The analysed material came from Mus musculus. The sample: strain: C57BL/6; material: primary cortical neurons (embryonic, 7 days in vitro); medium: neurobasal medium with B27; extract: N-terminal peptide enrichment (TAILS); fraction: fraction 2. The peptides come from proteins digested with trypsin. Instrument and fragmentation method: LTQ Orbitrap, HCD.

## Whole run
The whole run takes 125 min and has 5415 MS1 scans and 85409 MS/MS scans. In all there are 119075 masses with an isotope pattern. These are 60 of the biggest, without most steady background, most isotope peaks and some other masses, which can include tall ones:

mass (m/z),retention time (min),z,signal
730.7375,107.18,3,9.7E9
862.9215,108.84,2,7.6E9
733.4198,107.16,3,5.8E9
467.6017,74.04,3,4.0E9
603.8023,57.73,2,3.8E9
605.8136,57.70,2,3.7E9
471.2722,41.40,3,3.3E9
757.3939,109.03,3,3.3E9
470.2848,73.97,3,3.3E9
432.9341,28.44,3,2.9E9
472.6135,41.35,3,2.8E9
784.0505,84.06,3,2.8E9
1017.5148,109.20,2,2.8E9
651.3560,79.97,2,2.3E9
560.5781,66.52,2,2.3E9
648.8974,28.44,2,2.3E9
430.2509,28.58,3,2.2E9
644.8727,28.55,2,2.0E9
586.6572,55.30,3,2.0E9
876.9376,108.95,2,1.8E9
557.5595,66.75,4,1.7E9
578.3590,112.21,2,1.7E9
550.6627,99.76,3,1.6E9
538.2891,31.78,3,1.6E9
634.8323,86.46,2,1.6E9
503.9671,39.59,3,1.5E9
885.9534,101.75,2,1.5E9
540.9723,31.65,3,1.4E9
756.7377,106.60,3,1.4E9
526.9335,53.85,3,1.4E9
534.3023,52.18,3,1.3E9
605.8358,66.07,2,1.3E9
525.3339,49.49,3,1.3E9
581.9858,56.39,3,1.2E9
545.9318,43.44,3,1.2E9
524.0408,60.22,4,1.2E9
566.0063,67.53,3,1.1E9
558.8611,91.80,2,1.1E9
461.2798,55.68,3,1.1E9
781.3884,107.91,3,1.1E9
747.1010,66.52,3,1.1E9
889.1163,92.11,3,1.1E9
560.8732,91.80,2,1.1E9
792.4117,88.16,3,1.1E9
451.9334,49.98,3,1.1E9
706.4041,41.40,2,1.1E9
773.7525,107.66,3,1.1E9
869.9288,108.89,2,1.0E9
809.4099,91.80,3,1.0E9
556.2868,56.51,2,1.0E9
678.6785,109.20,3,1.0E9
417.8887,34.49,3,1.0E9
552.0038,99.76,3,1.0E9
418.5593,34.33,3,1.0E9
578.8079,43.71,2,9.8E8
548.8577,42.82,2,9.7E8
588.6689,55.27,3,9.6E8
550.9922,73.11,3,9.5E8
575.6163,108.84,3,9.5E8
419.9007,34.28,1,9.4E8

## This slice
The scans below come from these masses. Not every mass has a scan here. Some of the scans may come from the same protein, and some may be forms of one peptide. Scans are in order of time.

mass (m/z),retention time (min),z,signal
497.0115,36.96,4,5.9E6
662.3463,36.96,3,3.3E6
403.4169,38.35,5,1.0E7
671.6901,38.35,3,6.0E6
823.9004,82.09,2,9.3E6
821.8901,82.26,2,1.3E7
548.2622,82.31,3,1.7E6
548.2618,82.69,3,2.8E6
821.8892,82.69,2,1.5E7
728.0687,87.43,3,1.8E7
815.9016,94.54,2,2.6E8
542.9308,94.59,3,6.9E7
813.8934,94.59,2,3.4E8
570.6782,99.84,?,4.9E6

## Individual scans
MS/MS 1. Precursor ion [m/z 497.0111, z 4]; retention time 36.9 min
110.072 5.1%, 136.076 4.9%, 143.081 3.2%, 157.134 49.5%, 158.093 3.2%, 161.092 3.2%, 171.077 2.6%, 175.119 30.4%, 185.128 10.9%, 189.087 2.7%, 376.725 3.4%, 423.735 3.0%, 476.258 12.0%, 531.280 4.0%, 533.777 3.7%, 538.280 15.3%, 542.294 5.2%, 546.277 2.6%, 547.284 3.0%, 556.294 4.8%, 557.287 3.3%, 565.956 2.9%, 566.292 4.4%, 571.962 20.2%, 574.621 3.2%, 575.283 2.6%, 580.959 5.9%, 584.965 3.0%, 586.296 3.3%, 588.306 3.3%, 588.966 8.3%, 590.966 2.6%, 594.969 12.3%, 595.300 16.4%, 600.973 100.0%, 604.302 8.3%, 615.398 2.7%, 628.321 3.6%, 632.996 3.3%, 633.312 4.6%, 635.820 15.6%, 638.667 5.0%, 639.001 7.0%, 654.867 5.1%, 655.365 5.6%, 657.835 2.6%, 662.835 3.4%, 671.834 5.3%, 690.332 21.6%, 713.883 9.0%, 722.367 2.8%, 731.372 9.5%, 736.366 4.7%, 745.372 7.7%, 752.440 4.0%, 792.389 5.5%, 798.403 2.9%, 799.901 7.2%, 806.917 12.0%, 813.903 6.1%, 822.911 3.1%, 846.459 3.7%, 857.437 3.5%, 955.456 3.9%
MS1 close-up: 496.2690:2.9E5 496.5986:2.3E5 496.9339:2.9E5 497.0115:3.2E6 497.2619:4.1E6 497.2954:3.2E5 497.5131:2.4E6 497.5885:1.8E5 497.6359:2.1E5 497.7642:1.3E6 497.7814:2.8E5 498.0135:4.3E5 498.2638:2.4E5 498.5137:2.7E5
Labelled peaks: 175.119: y1 +R | 546.277: y4 +SFH | 633.312: y5 +S | 690.332: y6 +G | 846.459: y7 +K(me2) | 423.735: y7++ | 533.777: y9++ +GY | 635.820: y11++ +GF | 713.883: y12++ +K(me2) | 476.258: y12+++ | 806.917: y14++ +GE | 538.280: y14+++ | 857.437: y15++ +T | 571.962: y15+++ | 600.973: y16+++ +S | 638.667: y17+++ +L | 185.128: b2 +AL | 158.093: y1-NH3 | 798.403: y14-NH3++ | 157.134: a2 | 161.092: internal ST-CO | 171.077: internal ST-H2O | 189.087: internal ST | 110.072: imm. H | 136.076: imm. Y | 639.001: y17+++ isotope
Candidates, best first:
* ALSTGEK(me2)GFGYK(me2)GSSFHR - highly likely
Protein: Peptidyl-prolyl cis-trans isomerase A (Ppia, P17742)

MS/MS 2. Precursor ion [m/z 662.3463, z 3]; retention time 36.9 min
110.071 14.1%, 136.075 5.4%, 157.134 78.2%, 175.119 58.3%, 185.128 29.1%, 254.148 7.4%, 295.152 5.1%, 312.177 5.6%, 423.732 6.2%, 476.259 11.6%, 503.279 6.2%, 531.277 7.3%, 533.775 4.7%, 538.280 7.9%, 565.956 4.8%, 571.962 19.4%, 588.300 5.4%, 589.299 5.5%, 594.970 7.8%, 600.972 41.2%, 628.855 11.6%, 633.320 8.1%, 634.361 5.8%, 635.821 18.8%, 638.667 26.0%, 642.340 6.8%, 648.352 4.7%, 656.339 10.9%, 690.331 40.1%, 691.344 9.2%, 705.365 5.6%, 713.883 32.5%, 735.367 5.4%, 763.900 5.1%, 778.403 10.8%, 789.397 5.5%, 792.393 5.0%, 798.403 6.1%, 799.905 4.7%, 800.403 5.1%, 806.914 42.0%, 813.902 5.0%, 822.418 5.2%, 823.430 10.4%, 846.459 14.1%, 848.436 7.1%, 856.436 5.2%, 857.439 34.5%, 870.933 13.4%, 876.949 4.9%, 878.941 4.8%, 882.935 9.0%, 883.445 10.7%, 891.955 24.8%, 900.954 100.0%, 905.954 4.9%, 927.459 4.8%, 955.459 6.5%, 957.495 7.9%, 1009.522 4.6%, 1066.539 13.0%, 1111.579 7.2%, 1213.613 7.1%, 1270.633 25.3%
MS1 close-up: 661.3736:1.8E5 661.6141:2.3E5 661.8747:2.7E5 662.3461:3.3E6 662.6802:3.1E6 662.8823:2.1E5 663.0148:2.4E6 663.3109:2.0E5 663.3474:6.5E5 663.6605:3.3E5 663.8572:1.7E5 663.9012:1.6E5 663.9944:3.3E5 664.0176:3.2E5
Same neutral mass as scan 1, at another charge and at about the same time. Shared peaks include that scan's y9++, y11++, y12++, y14++, y15++, y15+++, y16+++ and y17+++.
Labelled peaks: 175.119: y1 +R | 312.177: y2 +H | 690.331: y6 | 846.459: y7 +K(me2) | 423.732: y7++ | 1009.522: y8 +Y | 1066.539: y9 +G | 533.775: y9++ | 1213.613: y10 +F | 1270.633: y11 +G | 635.821: y11++ | 713.883: y12++ +K(me2) | 778.403: y13++ +E | 806.914: y14++ +G | 857.439: y15++ +T | 571.962: y15+++ | 900.954: y16++ +S | 600.972: y16+++ | 957.495: y17++ +L | 638.667: y17+++ | 185.128: b2 +AL | 648.352: b12++ | 763.900: b15++ +GSS | 905.954: b17++ +FH | 295.152: y2-NH3 | 705.365: y12-NH3++ | 798.403: y14-NH3++ | 848.436: y15-H2O++ | 891.955: y16-H2O++ | 254.148: b3-H2O | 157.134: a2 | 656.339: precursor-H2O+++ | 110.071: imm. H | 136.075: imm. Y
Candidates, best first:
* ALSTGEK(me2)GFGYK(me2)GSSFHR - highly likely
Protein: Peptidyl-prolyl cis-trans isomerase A (Ppia, P17742)

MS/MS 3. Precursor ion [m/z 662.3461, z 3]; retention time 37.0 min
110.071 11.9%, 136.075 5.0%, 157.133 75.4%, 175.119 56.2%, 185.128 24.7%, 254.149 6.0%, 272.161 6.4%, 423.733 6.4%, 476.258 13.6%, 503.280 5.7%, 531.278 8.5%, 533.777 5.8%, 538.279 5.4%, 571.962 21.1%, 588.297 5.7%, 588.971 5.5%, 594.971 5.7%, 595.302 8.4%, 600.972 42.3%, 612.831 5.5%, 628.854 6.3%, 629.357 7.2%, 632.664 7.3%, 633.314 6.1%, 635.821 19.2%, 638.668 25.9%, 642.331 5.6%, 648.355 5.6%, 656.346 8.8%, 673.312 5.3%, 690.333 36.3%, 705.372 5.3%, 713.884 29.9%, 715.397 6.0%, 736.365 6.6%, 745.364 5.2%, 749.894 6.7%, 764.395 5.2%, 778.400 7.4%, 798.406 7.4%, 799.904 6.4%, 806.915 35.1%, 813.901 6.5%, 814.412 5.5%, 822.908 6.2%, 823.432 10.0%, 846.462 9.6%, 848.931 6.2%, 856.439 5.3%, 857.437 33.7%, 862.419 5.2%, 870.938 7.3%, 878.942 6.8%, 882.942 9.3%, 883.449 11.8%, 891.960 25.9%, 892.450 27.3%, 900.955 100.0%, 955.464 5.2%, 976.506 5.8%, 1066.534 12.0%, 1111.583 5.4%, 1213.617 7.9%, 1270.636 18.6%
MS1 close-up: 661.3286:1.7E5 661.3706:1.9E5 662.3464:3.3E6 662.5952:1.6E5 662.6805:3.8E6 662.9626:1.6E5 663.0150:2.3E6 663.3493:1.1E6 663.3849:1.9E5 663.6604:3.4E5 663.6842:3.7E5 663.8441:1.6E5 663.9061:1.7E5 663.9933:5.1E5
The same precursor as scan 2 and at about the same time. The peaks in common include that scan's y12++, y13++, y14++, y15++, y15+++, y16++, y16+++ and y17+++.
Labelled peaks: 175.119: y1 +R | 633.314: y5 | 690.333: y6 +G | 846.462: y7 +K(me2) | 423.733: y7++ | 1066.534: y9 +GY | 533.777: y9++ | 1213.617: y10 +F | 1270.636: y11 +G | 635.821: y11++ | 713.884: y12++ +K(me2) | 778.400: y13++ +E | 806.915: y14++ +G | 857.437: y15++ +T | 571.962: y15+++ | 900.955: y16++ +S | 600.972: y16+++ | 638.668: y17+++ +L | 185.128: b2 +AL | 272.161: b3 +S | 715.397: b7 | 976.506: b10 +GFG | 648.355: b12++ +YK(me2) | 673.312: y6-NH3 | 705.372: y12-NH3++ | 798.406: y14-NH3++ | 848.931: y15-NH3++ | 891.960: y16-H2O++ | 892.450: y16-NH3++ | 254.149: b3-H2O | 157.133: a2 | 656.346: precursor-H2O+++ | 110.071: imm. H | 136.075: imm. Y
Candidates, best first:
* ALSTGEK(me2)GFGYK(me2)GSSFHR - highly likely
Protein: Peptidyl-prolyl cis-trans isomerase A (Ppia, P17742)

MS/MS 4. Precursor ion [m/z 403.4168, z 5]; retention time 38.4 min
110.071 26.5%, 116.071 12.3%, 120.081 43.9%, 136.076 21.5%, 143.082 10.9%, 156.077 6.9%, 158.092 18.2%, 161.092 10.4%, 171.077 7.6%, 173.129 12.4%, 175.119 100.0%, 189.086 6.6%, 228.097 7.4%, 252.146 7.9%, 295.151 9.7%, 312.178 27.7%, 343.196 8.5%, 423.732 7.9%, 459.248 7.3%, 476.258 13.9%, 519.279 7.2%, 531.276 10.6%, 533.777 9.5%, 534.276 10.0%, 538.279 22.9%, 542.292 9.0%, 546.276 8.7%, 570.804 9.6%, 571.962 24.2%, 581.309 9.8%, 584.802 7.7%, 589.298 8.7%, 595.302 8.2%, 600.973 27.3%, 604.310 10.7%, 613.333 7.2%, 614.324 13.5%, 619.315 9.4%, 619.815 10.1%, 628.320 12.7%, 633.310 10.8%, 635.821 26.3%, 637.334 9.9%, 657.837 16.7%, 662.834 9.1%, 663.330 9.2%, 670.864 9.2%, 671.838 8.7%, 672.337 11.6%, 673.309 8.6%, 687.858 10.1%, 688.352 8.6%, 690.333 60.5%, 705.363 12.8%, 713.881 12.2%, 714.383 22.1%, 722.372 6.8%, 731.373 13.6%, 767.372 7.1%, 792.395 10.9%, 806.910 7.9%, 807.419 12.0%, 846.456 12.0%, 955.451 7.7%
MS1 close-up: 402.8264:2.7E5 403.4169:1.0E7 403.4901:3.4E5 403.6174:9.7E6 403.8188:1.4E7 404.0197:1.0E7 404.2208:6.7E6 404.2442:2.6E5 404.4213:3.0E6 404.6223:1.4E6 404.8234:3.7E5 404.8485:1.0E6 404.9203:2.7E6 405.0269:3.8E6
Against scan 2, this peptide measures about 28.03 Da heavier. Shared peaks include that scan's y7, y7++, y9++, y11++, y12++, y14++, y15+++ and y16+++.
Labelled peaks: 175.119: y1 +R | 312.178: y2 +H | 459.248: y3 +F | 546.276: y4 +S | 633.310: y5 +S | 690.333: y6 +G | 846.456: y7 +K(me2) | 423.732: y7++ | 533.777: y9++ +GY | 635.821: y11++ +GF | 713.881: y12++ +K(me2) | 476.258: y12+++ | 806.910: y14++ +GE | 538.279: y14+++ | 571.962: y15+++ +T | 600.973: y16+++ +S | 158.092: y1-NH3 | 295.151: y2-NH3 | 673.309: y6-NH3 | 705.363: y12-NH3++ | 161.092: internal ST-CO | 171.077: internal ST-H2O | 189.086: internal ST | 343.196: internal GEK(me2) | 110.071: imm. H | 120.081: imm. F | 136.076: imm. Y | 534.276: y9++ isotope
Candidates, best first:
* (me2)-ALSTGEK(me2)GFGYK(me2)GSSFHR - highly likely
Protein: Peptidyl-prolyl cis-trans isomerase A (Ppia, P17742)

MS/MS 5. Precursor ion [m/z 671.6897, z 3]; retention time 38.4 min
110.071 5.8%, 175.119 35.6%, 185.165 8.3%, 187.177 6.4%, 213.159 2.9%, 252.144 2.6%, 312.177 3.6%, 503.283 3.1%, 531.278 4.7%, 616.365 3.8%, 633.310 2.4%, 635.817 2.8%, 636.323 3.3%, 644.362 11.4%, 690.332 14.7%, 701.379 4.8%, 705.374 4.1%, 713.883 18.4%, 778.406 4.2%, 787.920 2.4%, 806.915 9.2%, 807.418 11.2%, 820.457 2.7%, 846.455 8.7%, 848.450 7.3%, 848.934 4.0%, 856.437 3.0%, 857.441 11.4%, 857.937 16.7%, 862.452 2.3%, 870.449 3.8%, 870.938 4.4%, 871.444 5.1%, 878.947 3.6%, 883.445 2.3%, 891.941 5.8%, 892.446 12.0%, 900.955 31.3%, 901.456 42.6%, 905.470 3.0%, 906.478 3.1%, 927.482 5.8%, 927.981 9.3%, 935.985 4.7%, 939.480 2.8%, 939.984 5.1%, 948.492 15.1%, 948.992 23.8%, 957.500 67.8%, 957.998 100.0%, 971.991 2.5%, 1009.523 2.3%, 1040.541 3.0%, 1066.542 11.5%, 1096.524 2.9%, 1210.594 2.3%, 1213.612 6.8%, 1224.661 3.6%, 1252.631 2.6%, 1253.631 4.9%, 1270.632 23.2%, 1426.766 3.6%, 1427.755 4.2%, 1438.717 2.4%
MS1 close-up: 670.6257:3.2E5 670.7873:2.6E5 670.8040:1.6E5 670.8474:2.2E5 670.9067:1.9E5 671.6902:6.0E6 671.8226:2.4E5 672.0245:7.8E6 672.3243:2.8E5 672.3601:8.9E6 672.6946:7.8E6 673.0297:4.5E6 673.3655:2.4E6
The same neutral mass as scan 4, in a different charge state and at about the same time. The peaks in common include that scan's y1, y2, y5, y6, y7, y11++, y12++ and y14++.
Labelled peaks: 175.119: y1 +R | 312.177: y2 +H | 633.310: y5 +SSF | 690.332: y6 +G | 846.455: y7 +K(me2) | 1009.523: y8 +Y | 1066.542: y9 +G | 1213.612: y10 +F | 1270.632: y11 +G | 635.817: y11++ | 1426.766: y12 +K(me2) | 713.883: y12++ | 778.406: y13++ +E | 806.915: y14++ +G | 857.441: y15++ +T | 900.955: y16++ +S | 957.500: y17++ +L | 213.159: b2 +(me2)-AL | 1252.631: y11-H2O | 705.374: y12-NH3++ | 848.934: y15-NH3++ | 891.941: y16-H2O++ | 892.446: y16-NH3++ | 948.492: y17-H2O++ | 948.992: y17-NH3++ | 185.165: a2 | 110.071: imm. H | 636.323: y11++ isotope | 807.418: y14++ isotope | 857.937: y15++ isotope | 901.456: y16++ isotope | 957.998: y17++ isotope
Candidates, best first:
* (me2)-ALSTGEK(me2)GFGYK(me2)GSSFHR - highly likely
Protein: Peptidyl-prolyl cis-trans isomerase A (Ppia, P17742)

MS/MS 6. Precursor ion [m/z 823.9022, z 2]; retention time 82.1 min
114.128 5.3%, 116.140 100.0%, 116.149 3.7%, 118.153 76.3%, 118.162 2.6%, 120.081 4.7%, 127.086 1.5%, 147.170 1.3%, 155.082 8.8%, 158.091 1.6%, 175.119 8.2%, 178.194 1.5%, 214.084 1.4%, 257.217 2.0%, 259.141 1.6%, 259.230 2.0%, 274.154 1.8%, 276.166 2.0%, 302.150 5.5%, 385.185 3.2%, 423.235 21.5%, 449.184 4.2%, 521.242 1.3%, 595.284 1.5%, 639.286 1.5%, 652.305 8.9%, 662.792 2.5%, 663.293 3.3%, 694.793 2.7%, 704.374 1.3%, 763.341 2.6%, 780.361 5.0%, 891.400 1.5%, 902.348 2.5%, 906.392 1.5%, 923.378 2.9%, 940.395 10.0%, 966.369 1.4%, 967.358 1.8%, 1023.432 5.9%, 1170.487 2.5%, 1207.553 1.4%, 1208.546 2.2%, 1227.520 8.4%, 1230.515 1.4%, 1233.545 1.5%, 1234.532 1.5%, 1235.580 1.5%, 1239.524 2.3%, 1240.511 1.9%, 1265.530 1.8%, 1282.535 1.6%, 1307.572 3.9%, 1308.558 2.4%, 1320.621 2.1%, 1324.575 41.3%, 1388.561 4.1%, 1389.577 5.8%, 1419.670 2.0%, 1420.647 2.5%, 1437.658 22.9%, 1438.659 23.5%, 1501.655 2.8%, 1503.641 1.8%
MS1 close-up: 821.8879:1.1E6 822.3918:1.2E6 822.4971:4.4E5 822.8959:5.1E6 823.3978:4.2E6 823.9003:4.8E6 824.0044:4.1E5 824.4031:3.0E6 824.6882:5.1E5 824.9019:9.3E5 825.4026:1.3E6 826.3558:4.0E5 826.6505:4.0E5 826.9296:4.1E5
Labelled peaks: 175.119: y1 +R | 276.166: y2 +T | 423.235: y3 +F | 595.284: y5 +GD | 652.305: y6 +G | 780.361: y7 +Q | 940.395: y8 +C(cam) | 1388.561: y12 | 694.793: y12++ | 1501.655: y13 +I | 259.230: b2 +(me2+4)-II | 158.091: y1-NH3 | 259.141: y2-NH3 | 763.341: y7-NH3 | 1023.432: y9-CH4SO | 1227.520: y11-CH4SO | 1324.575: y12-CH4SO | 662.792: y12-CH4SO++ | 1437.658: y13-CH4SO | 1207.553: b11-NH3 | 118.153: a1 | 302.150: internal PGF | 449.184: internal PGFM(ox) | 120.081: imm. F | 663.293: y12-CH4SO++ isotope | 1438.659: y13-CH4SO isotope
Candidates, best first:
* (me2+4)-IIPGFM(ox)C(cam)QGGDFTR - highly likely
Protein: Peptidyl-prolyl cis-trans isomerase A (Ppia, P17742)

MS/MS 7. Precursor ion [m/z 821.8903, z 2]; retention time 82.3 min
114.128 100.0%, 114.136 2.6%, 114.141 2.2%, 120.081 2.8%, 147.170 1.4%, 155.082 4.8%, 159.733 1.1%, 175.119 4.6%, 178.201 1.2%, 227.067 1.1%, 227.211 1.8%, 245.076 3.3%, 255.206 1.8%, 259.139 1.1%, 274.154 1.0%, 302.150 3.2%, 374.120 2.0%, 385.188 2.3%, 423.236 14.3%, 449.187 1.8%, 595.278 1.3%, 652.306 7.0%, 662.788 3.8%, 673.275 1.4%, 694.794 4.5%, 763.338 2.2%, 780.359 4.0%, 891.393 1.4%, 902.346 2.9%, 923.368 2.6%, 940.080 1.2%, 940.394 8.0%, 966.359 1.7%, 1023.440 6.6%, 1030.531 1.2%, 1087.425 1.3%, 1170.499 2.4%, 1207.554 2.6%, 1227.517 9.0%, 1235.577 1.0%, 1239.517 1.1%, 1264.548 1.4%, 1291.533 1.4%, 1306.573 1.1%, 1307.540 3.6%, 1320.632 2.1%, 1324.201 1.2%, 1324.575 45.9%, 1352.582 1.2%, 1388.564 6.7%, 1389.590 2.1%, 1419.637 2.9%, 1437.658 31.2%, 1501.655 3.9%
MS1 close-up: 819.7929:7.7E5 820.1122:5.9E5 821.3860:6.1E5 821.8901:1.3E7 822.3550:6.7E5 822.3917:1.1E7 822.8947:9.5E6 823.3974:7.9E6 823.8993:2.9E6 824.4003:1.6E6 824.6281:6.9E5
Relative to scan 6, the neutral mass is about 4.02 Da lighter. The peaks in common include that scan's y3, y5, y6, y7, y8, y12, y12++ and y13. Moved by the same mass: that scan's b2 to 255.206.
Labelled peaks: 175.119: y1 +R | 423.236: y3 +FT | 595.278: y5 +GD | 652.306: y6 +G | 780.359: y7 +Q | 940.394: y8 +C(cam) | 1087.425: y9 +M(ox) | 1291.533: y11 +GF | 1388.564: y12 +P | 694.794: y12++ | 1501.655: y13 +I | 255.206: b2 +(me2)-II | 259.139: y2-NH3 | 763.338: y7-NH3 | 923.368: y8-NH3 | 1170.499: y10-CH4SO | 1227.517: y11-CH4SO | 1324.575: y12-CH4SO | 662.788: y12-CH4SO++ | 1437.658: y13-CH4SO | 114.128: a1 | 227.211: a2 | 155.082: internal PG | 302.150: internal PGF | 449.187: internal PGFM(ox) | 120.081: imm. F
Candidates, best first:
* (me2)-IIPGFM(ox)C(cam)QGGDFTR - highly likely
Protein: Peptidyl-prolyl cis-trans isomerase A (Ppia, P17742)

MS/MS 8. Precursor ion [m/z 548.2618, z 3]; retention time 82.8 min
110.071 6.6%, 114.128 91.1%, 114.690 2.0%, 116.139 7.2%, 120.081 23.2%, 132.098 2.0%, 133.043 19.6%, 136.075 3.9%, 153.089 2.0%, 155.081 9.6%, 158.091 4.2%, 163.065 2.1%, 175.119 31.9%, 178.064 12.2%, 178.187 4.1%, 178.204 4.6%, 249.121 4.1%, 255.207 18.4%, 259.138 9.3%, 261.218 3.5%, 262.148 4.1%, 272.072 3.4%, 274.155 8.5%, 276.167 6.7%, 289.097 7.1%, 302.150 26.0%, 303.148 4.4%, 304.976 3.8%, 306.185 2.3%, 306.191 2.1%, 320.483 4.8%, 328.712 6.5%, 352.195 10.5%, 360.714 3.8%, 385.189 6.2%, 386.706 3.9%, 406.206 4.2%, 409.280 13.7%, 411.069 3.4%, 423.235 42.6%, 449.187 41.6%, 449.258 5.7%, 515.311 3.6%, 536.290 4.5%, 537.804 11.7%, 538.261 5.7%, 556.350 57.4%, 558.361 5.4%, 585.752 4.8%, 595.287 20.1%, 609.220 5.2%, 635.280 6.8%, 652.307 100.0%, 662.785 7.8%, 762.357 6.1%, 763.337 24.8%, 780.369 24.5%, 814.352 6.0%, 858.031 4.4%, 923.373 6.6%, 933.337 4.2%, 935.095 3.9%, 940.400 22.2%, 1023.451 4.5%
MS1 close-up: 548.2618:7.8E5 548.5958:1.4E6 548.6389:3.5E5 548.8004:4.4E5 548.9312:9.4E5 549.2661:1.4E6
Same neutral mass as scan 7, in a different charge state and at about the same time. The peaks in common include that scan's b2, y1, y3, y5, y6, y7 and y8.
Labelled peaks: 175.119: y1 +R | 276.167: y2 +T | 423.235: y3 +F | 538.261: y4 +D | 595.287: y5 +G | 652.307: y6 +G | 780.369: y7 +Q | 940.400: y8 +C(cam) | 255.207: b2 +(me2)-II | 409.280: b4 +PG | 556.350: b5 +F | 158.091: y1-NH3 | 259.138: y2-NH3 | 406.206: y3-NH3 | 635.280: y6-NH3 | 762.357: y7-H2O | 763.337: y7-NH3 | 923.373: y8-NH3 | 114.128: a1 | 155.081: internal PG | 289.097: internal C(cam)Q | 302.150: internal PGF | 449.187: internal PGFM(ox) | 609.220: internal PGFM(ox)C(cam) | 120.081: imm. F | 133.043: imm. C(cam)
Candidates, best first:
* (me2)-IIPGFM(ox)C(cam)QGGDFTR - highly likely
Protein: Peptidyl-prolyl cis-trans isomerase A (Ppia, P17742)

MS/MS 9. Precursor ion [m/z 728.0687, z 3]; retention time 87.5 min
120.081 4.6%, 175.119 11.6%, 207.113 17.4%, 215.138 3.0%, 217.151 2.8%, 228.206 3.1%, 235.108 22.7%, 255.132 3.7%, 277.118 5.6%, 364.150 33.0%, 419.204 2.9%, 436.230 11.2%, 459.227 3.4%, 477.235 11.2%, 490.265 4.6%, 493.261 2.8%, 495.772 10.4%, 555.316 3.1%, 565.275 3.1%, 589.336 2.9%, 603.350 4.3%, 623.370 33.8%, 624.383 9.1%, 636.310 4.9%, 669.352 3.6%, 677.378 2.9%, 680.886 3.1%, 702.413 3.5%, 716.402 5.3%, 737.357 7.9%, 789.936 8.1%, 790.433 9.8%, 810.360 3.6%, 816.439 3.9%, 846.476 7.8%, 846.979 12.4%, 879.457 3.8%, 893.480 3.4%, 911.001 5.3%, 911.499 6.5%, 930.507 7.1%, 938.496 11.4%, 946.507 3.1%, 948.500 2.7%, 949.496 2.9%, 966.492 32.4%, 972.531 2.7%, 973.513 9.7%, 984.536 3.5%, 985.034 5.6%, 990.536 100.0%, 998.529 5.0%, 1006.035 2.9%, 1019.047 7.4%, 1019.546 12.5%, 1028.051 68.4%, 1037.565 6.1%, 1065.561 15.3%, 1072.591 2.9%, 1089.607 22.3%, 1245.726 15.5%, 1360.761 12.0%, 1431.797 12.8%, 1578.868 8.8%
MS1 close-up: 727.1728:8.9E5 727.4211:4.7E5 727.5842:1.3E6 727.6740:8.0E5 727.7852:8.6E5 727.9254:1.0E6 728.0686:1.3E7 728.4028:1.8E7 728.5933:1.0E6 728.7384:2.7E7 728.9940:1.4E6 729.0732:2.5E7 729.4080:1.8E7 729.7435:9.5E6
Labelled peaks: 175.119: y1 +R | 436.230: y3 +NF | 565.275: y4 +E | 636.310: y5 +A | 737.357: y6 +T | 893.480: y7 +K(me2) | 990.536: y8 +P | 495.772: y8++ | 1089.607: y9 +V | 1245.726: y10 +K(me2) | 623.370: y10++ | 1360.761: y11 +D | 680.886: y11++ | 1431.797: y12 +A | 716.402: y12++ | 1578.868: y13 +F | 789.936: y13++ | 846.476: y14++ +L | 911.001: y15++ +E | 984.536: y16++ +F | 1028.051: y17++ +S | 215.138: b2 +(me2)-VS | 419.204: y3-NH3 | 972.531: y8-H2O | 973.513: y8-NH3 | 1019.047: y17-H2O++ | 1019.546: y17-NH3++ | 207.113: internal SF-CO | 235.108: internal SF | 277.118: internal FE | 364.150: internal SFE | 477.235: internal SFEL | 490.265: internal FADK(me2) | 555.316: internal PK(me2)TAE | 120.081: imm. F | 790.433: y13++ isotope | 846.979: y14++ isotope | 911.499: y15++ isotope | 985.034: y16++ isotope
Candidates, best first:
* (me2)-VSFELFADK(me2)VPK(me2)TAENFR - highly likely
Protein: Peptidyl-prolyl cis-trans isomerase A (Ppia, P17742)

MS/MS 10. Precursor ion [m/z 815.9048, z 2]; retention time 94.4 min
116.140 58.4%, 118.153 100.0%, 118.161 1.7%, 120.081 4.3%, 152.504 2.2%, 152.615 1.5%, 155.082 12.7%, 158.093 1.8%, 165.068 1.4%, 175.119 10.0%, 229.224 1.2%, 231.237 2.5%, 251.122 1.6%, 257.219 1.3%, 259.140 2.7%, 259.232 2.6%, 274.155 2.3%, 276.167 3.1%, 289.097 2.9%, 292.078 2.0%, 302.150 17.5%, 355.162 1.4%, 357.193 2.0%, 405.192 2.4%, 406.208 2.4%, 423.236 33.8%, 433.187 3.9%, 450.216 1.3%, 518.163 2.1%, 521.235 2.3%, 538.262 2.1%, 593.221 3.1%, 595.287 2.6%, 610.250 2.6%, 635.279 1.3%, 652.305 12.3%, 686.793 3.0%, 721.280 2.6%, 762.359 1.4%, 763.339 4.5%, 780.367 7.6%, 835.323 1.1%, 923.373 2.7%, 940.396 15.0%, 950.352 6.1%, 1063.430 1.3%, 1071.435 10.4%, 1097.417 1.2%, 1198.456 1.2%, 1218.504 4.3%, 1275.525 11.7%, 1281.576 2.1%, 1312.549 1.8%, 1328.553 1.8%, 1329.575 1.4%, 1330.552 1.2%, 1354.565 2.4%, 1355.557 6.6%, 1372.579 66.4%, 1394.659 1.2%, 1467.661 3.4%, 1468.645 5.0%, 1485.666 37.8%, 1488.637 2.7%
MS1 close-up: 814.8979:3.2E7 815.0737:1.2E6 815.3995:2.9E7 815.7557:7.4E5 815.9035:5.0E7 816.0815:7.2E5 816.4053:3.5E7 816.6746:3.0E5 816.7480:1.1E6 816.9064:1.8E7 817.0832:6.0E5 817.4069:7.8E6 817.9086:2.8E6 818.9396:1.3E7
Compared with scan 6, this peptide measures about 15.99 Da lighter. Shared peaks include that scan's b2, y1, y2, y3, y5, y6, y7 and y8. Moved by the same mass, divided by the ion's charge: that scan's y12 to 1372.579, y12++ to 686.793, y13 to 1485.666.
Labelled peaks: 175.119: y1 +R | 276.167: y2 +T | 423.236: y3 +F | 538.262: y4 +D | 595.287: y5 +G | 652.305: y6 +G | 780.367: y7 +Q | 940.396: y8 +C(cam) | 1071.435: y9 +M | 1218.504: y10 +F | 1275.525: y11 +G | 1372.579: y12 +P | 686.793: y12++ | 1485.666: y13 +I | 259.232: b2 +(me2+4)-II | 158.093: y1-NH3 | 259.140: y2-NH3 | 406.208: y3-NH3 | 521.235: y4-NH3 | 635.279: y6-NH3 | 762.359: y7-H2O | 763.339: y7-NH3 | 923.373: y8-NH3 | 1354.565: y12-H2O | 1355.557: y12-NH3 | 1467.661: y13-H2O | 1468.645: y13-NH3 | 118.153: a1 | 231.237: a2 | 155.082: internal PG | 289.097: internal C(cam)Q | 292.078: internal MC(cam) | 302.150: internal PGF | 593.221: internal PGFMC(cam) | 721.280: internal PGFMC(cam)Q | 120.081: imm. F
Candidates, best first:
* (me2+4)-IIPGFMC(cam)QGGDFTR - highly likely
Protein: Peptidyl-prolyl cis-trans isomerase A (Ppia, P17742)

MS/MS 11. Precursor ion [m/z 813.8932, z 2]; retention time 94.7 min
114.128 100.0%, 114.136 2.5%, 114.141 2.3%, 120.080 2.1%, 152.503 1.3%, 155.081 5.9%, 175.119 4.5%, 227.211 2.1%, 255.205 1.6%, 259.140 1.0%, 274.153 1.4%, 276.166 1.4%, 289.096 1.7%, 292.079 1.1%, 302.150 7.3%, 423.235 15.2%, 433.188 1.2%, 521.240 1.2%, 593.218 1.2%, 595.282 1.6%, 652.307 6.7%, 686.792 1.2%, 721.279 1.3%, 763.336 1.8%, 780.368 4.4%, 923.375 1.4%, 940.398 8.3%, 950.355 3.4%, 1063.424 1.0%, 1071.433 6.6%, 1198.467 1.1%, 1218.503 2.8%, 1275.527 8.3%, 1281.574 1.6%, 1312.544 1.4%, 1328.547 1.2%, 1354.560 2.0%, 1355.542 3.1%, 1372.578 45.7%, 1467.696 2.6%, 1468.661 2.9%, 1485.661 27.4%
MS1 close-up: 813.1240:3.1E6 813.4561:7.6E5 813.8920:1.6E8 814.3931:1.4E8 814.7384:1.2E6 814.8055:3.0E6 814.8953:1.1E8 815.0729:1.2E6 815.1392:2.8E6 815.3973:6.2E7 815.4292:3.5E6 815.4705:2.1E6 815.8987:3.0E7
Compared with scan 8, this peptide measures about 15.99 Da lighter. The peaks in common include that scan's b2, y1, y2, y3, y5, y6, y7 and y8.
Labelled peaks: 175.119: y1 +R | 276.166: y2 +T | 423.235: y3 +F | 595.282: y5 +GD | 652.307: y6 +G | 780.368: y7 +Q | 940.398: y8 +C(cam) | 1071.433: y9 +M | 1218.503: y10 +F | 1275.527: y11 +G | 1372.578: y12 +P | 686.792: y12++ | 1485.661: y13 +I | 255.205: b2 +(me2)-II | 259.140: y2-NH3 | 521.240: y4-NH3 | 763.336: y7-NH3 | 923.375: y8-NH3 | 1354.560: y12-H2O | 1355.542: y12-NH3 | 114.128: a1 | 227.211: a2 | 155.081: internal PG | 289.096: internal C(cam)Q | 292.079: internal MC(cam) | 302.150: internal PGF | 433.188: internal PGFM | 593.218: internal PGFMC(cam) | 721.279: internal PGFMC(cam)Q | 120.080: imm. F
Candidates, best first:
* (me2)-IIPGFMC(cam)QGGDFTR - highly likely
Protein: Peptidyl-prolyl cis-trans isomerase A (Ppia, P17742)

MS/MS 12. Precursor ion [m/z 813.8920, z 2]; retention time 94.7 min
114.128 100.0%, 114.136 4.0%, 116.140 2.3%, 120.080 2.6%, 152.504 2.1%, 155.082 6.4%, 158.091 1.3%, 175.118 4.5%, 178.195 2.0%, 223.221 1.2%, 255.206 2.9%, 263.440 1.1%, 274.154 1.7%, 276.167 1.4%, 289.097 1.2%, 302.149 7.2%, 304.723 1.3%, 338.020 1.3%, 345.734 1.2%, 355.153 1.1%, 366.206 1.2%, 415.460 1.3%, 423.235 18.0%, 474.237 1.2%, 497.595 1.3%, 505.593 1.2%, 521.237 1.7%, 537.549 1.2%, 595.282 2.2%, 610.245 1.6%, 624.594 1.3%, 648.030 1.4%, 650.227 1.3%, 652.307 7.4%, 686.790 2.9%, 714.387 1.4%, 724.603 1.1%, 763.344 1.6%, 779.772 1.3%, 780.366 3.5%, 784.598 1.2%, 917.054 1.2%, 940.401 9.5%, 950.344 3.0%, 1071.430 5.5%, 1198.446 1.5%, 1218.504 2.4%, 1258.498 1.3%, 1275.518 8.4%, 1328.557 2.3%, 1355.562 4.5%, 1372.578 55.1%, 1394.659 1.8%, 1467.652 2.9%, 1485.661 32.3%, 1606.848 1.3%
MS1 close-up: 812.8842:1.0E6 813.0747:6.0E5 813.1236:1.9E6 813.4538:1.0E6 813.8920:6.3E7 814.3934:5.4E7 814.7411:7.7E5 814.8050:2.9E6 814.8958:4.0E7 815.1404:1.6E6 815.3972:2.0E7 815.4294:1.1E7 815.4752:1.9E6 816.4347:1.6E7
Same precursor as scan 11 and at about the same time. The peaks in common include scan 11's y7, y8, y9, y10, y11, y12, y12++ and y13.
Labelled peaks: 175.118: y1 +R | 276.167: y2 +T | 423.235: y3 +F | 595.282: y5 +GD | 652.307: y6 +G | 780.366: y7 +Q | 940.401: y8 +C(cam) | 1071.430: y9 +M | 1218.504: y10 +F | 1275.518: y11 +G | 1372.578: y12 +P | 686.790: y12++ | 1485.661: y13 +I | 255.206: b2 +(me2)-II | 158.091: y1-NH3 | 521.237: y4-NH3 | 763.344: y7-NH3 | 1258.498: y11-NH3 | 1355.562: y12-NH3 | 1467.652: y13-H2O | 114.128: a1 | 155.082: internal PG | 289.097: internal C(cam)Q | 302.149: internal PGF | 120.080: imm. F
Candidates, best first:
* (me2)-IIPGFMC(cam)QGGDFTR - highly likely
Protein: Peptidyl-prolyl cis-trans isomerase A (Ppia, P17742)

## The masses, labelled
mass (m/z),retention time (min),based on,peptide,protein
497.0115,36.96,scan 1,ALSTGEK(me2)GFGYK(me2)GSSFHR,Ppia
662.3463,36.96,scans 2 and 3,ALSTGEK(me2)GFGYK(me2)GSSFHR,Ppia
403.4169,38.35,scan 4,(me2)-ALSTGEK(me2)GFGYK(me2)GSSFHR,Ppia
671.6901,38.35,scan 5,(me2)-ALSTGEK(me2)GFGYK(me2)GSSFHR,Ppia
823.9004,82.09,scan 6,(me2+4)-IIPGFM(ox)C(cam)QGGDFTR,Ppia
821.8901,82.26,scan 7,(me2)-IIPGFM(ox)C(cam)QGGDFTR,Ppia
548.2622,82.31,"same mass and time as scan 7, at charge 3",(me2)-IIPGFM(ox)C(cam)QGGDFTR,Ppia
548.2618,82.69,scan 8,(me2)-IIPGFM(ox)C(cam)QGGDFTR,Ppia
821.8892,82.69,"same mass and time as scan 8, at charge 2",(me2)-IIPGFM(ox)C(cam)QGGDFTR,Ppia
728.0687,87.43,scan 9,(me2)-VSFELFADK(me2)VPK(me2)TAENFR,Ppia
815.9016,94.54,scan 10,(me2+4)-IIPGFMC(cam)QGGDFTR,Ppia
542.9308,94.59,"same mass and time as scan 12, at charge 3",(me2)-IIPGFMC(cam)QGGDFTR,Ppia
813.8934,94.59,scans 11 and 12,(me2)-IIPGFMC(cam)QGGDFTR,Ppia
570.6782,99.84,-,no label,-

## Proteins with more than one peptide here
- Scans 1, 2, 3, 4, 5, 6, 7, 8, 9, 10, 11 and 12: 3 peptides of Peptidyl-prolyl cis-trans isomerase A (Ppia, P17742). These scans cover residues 20-69 of its 164 residues.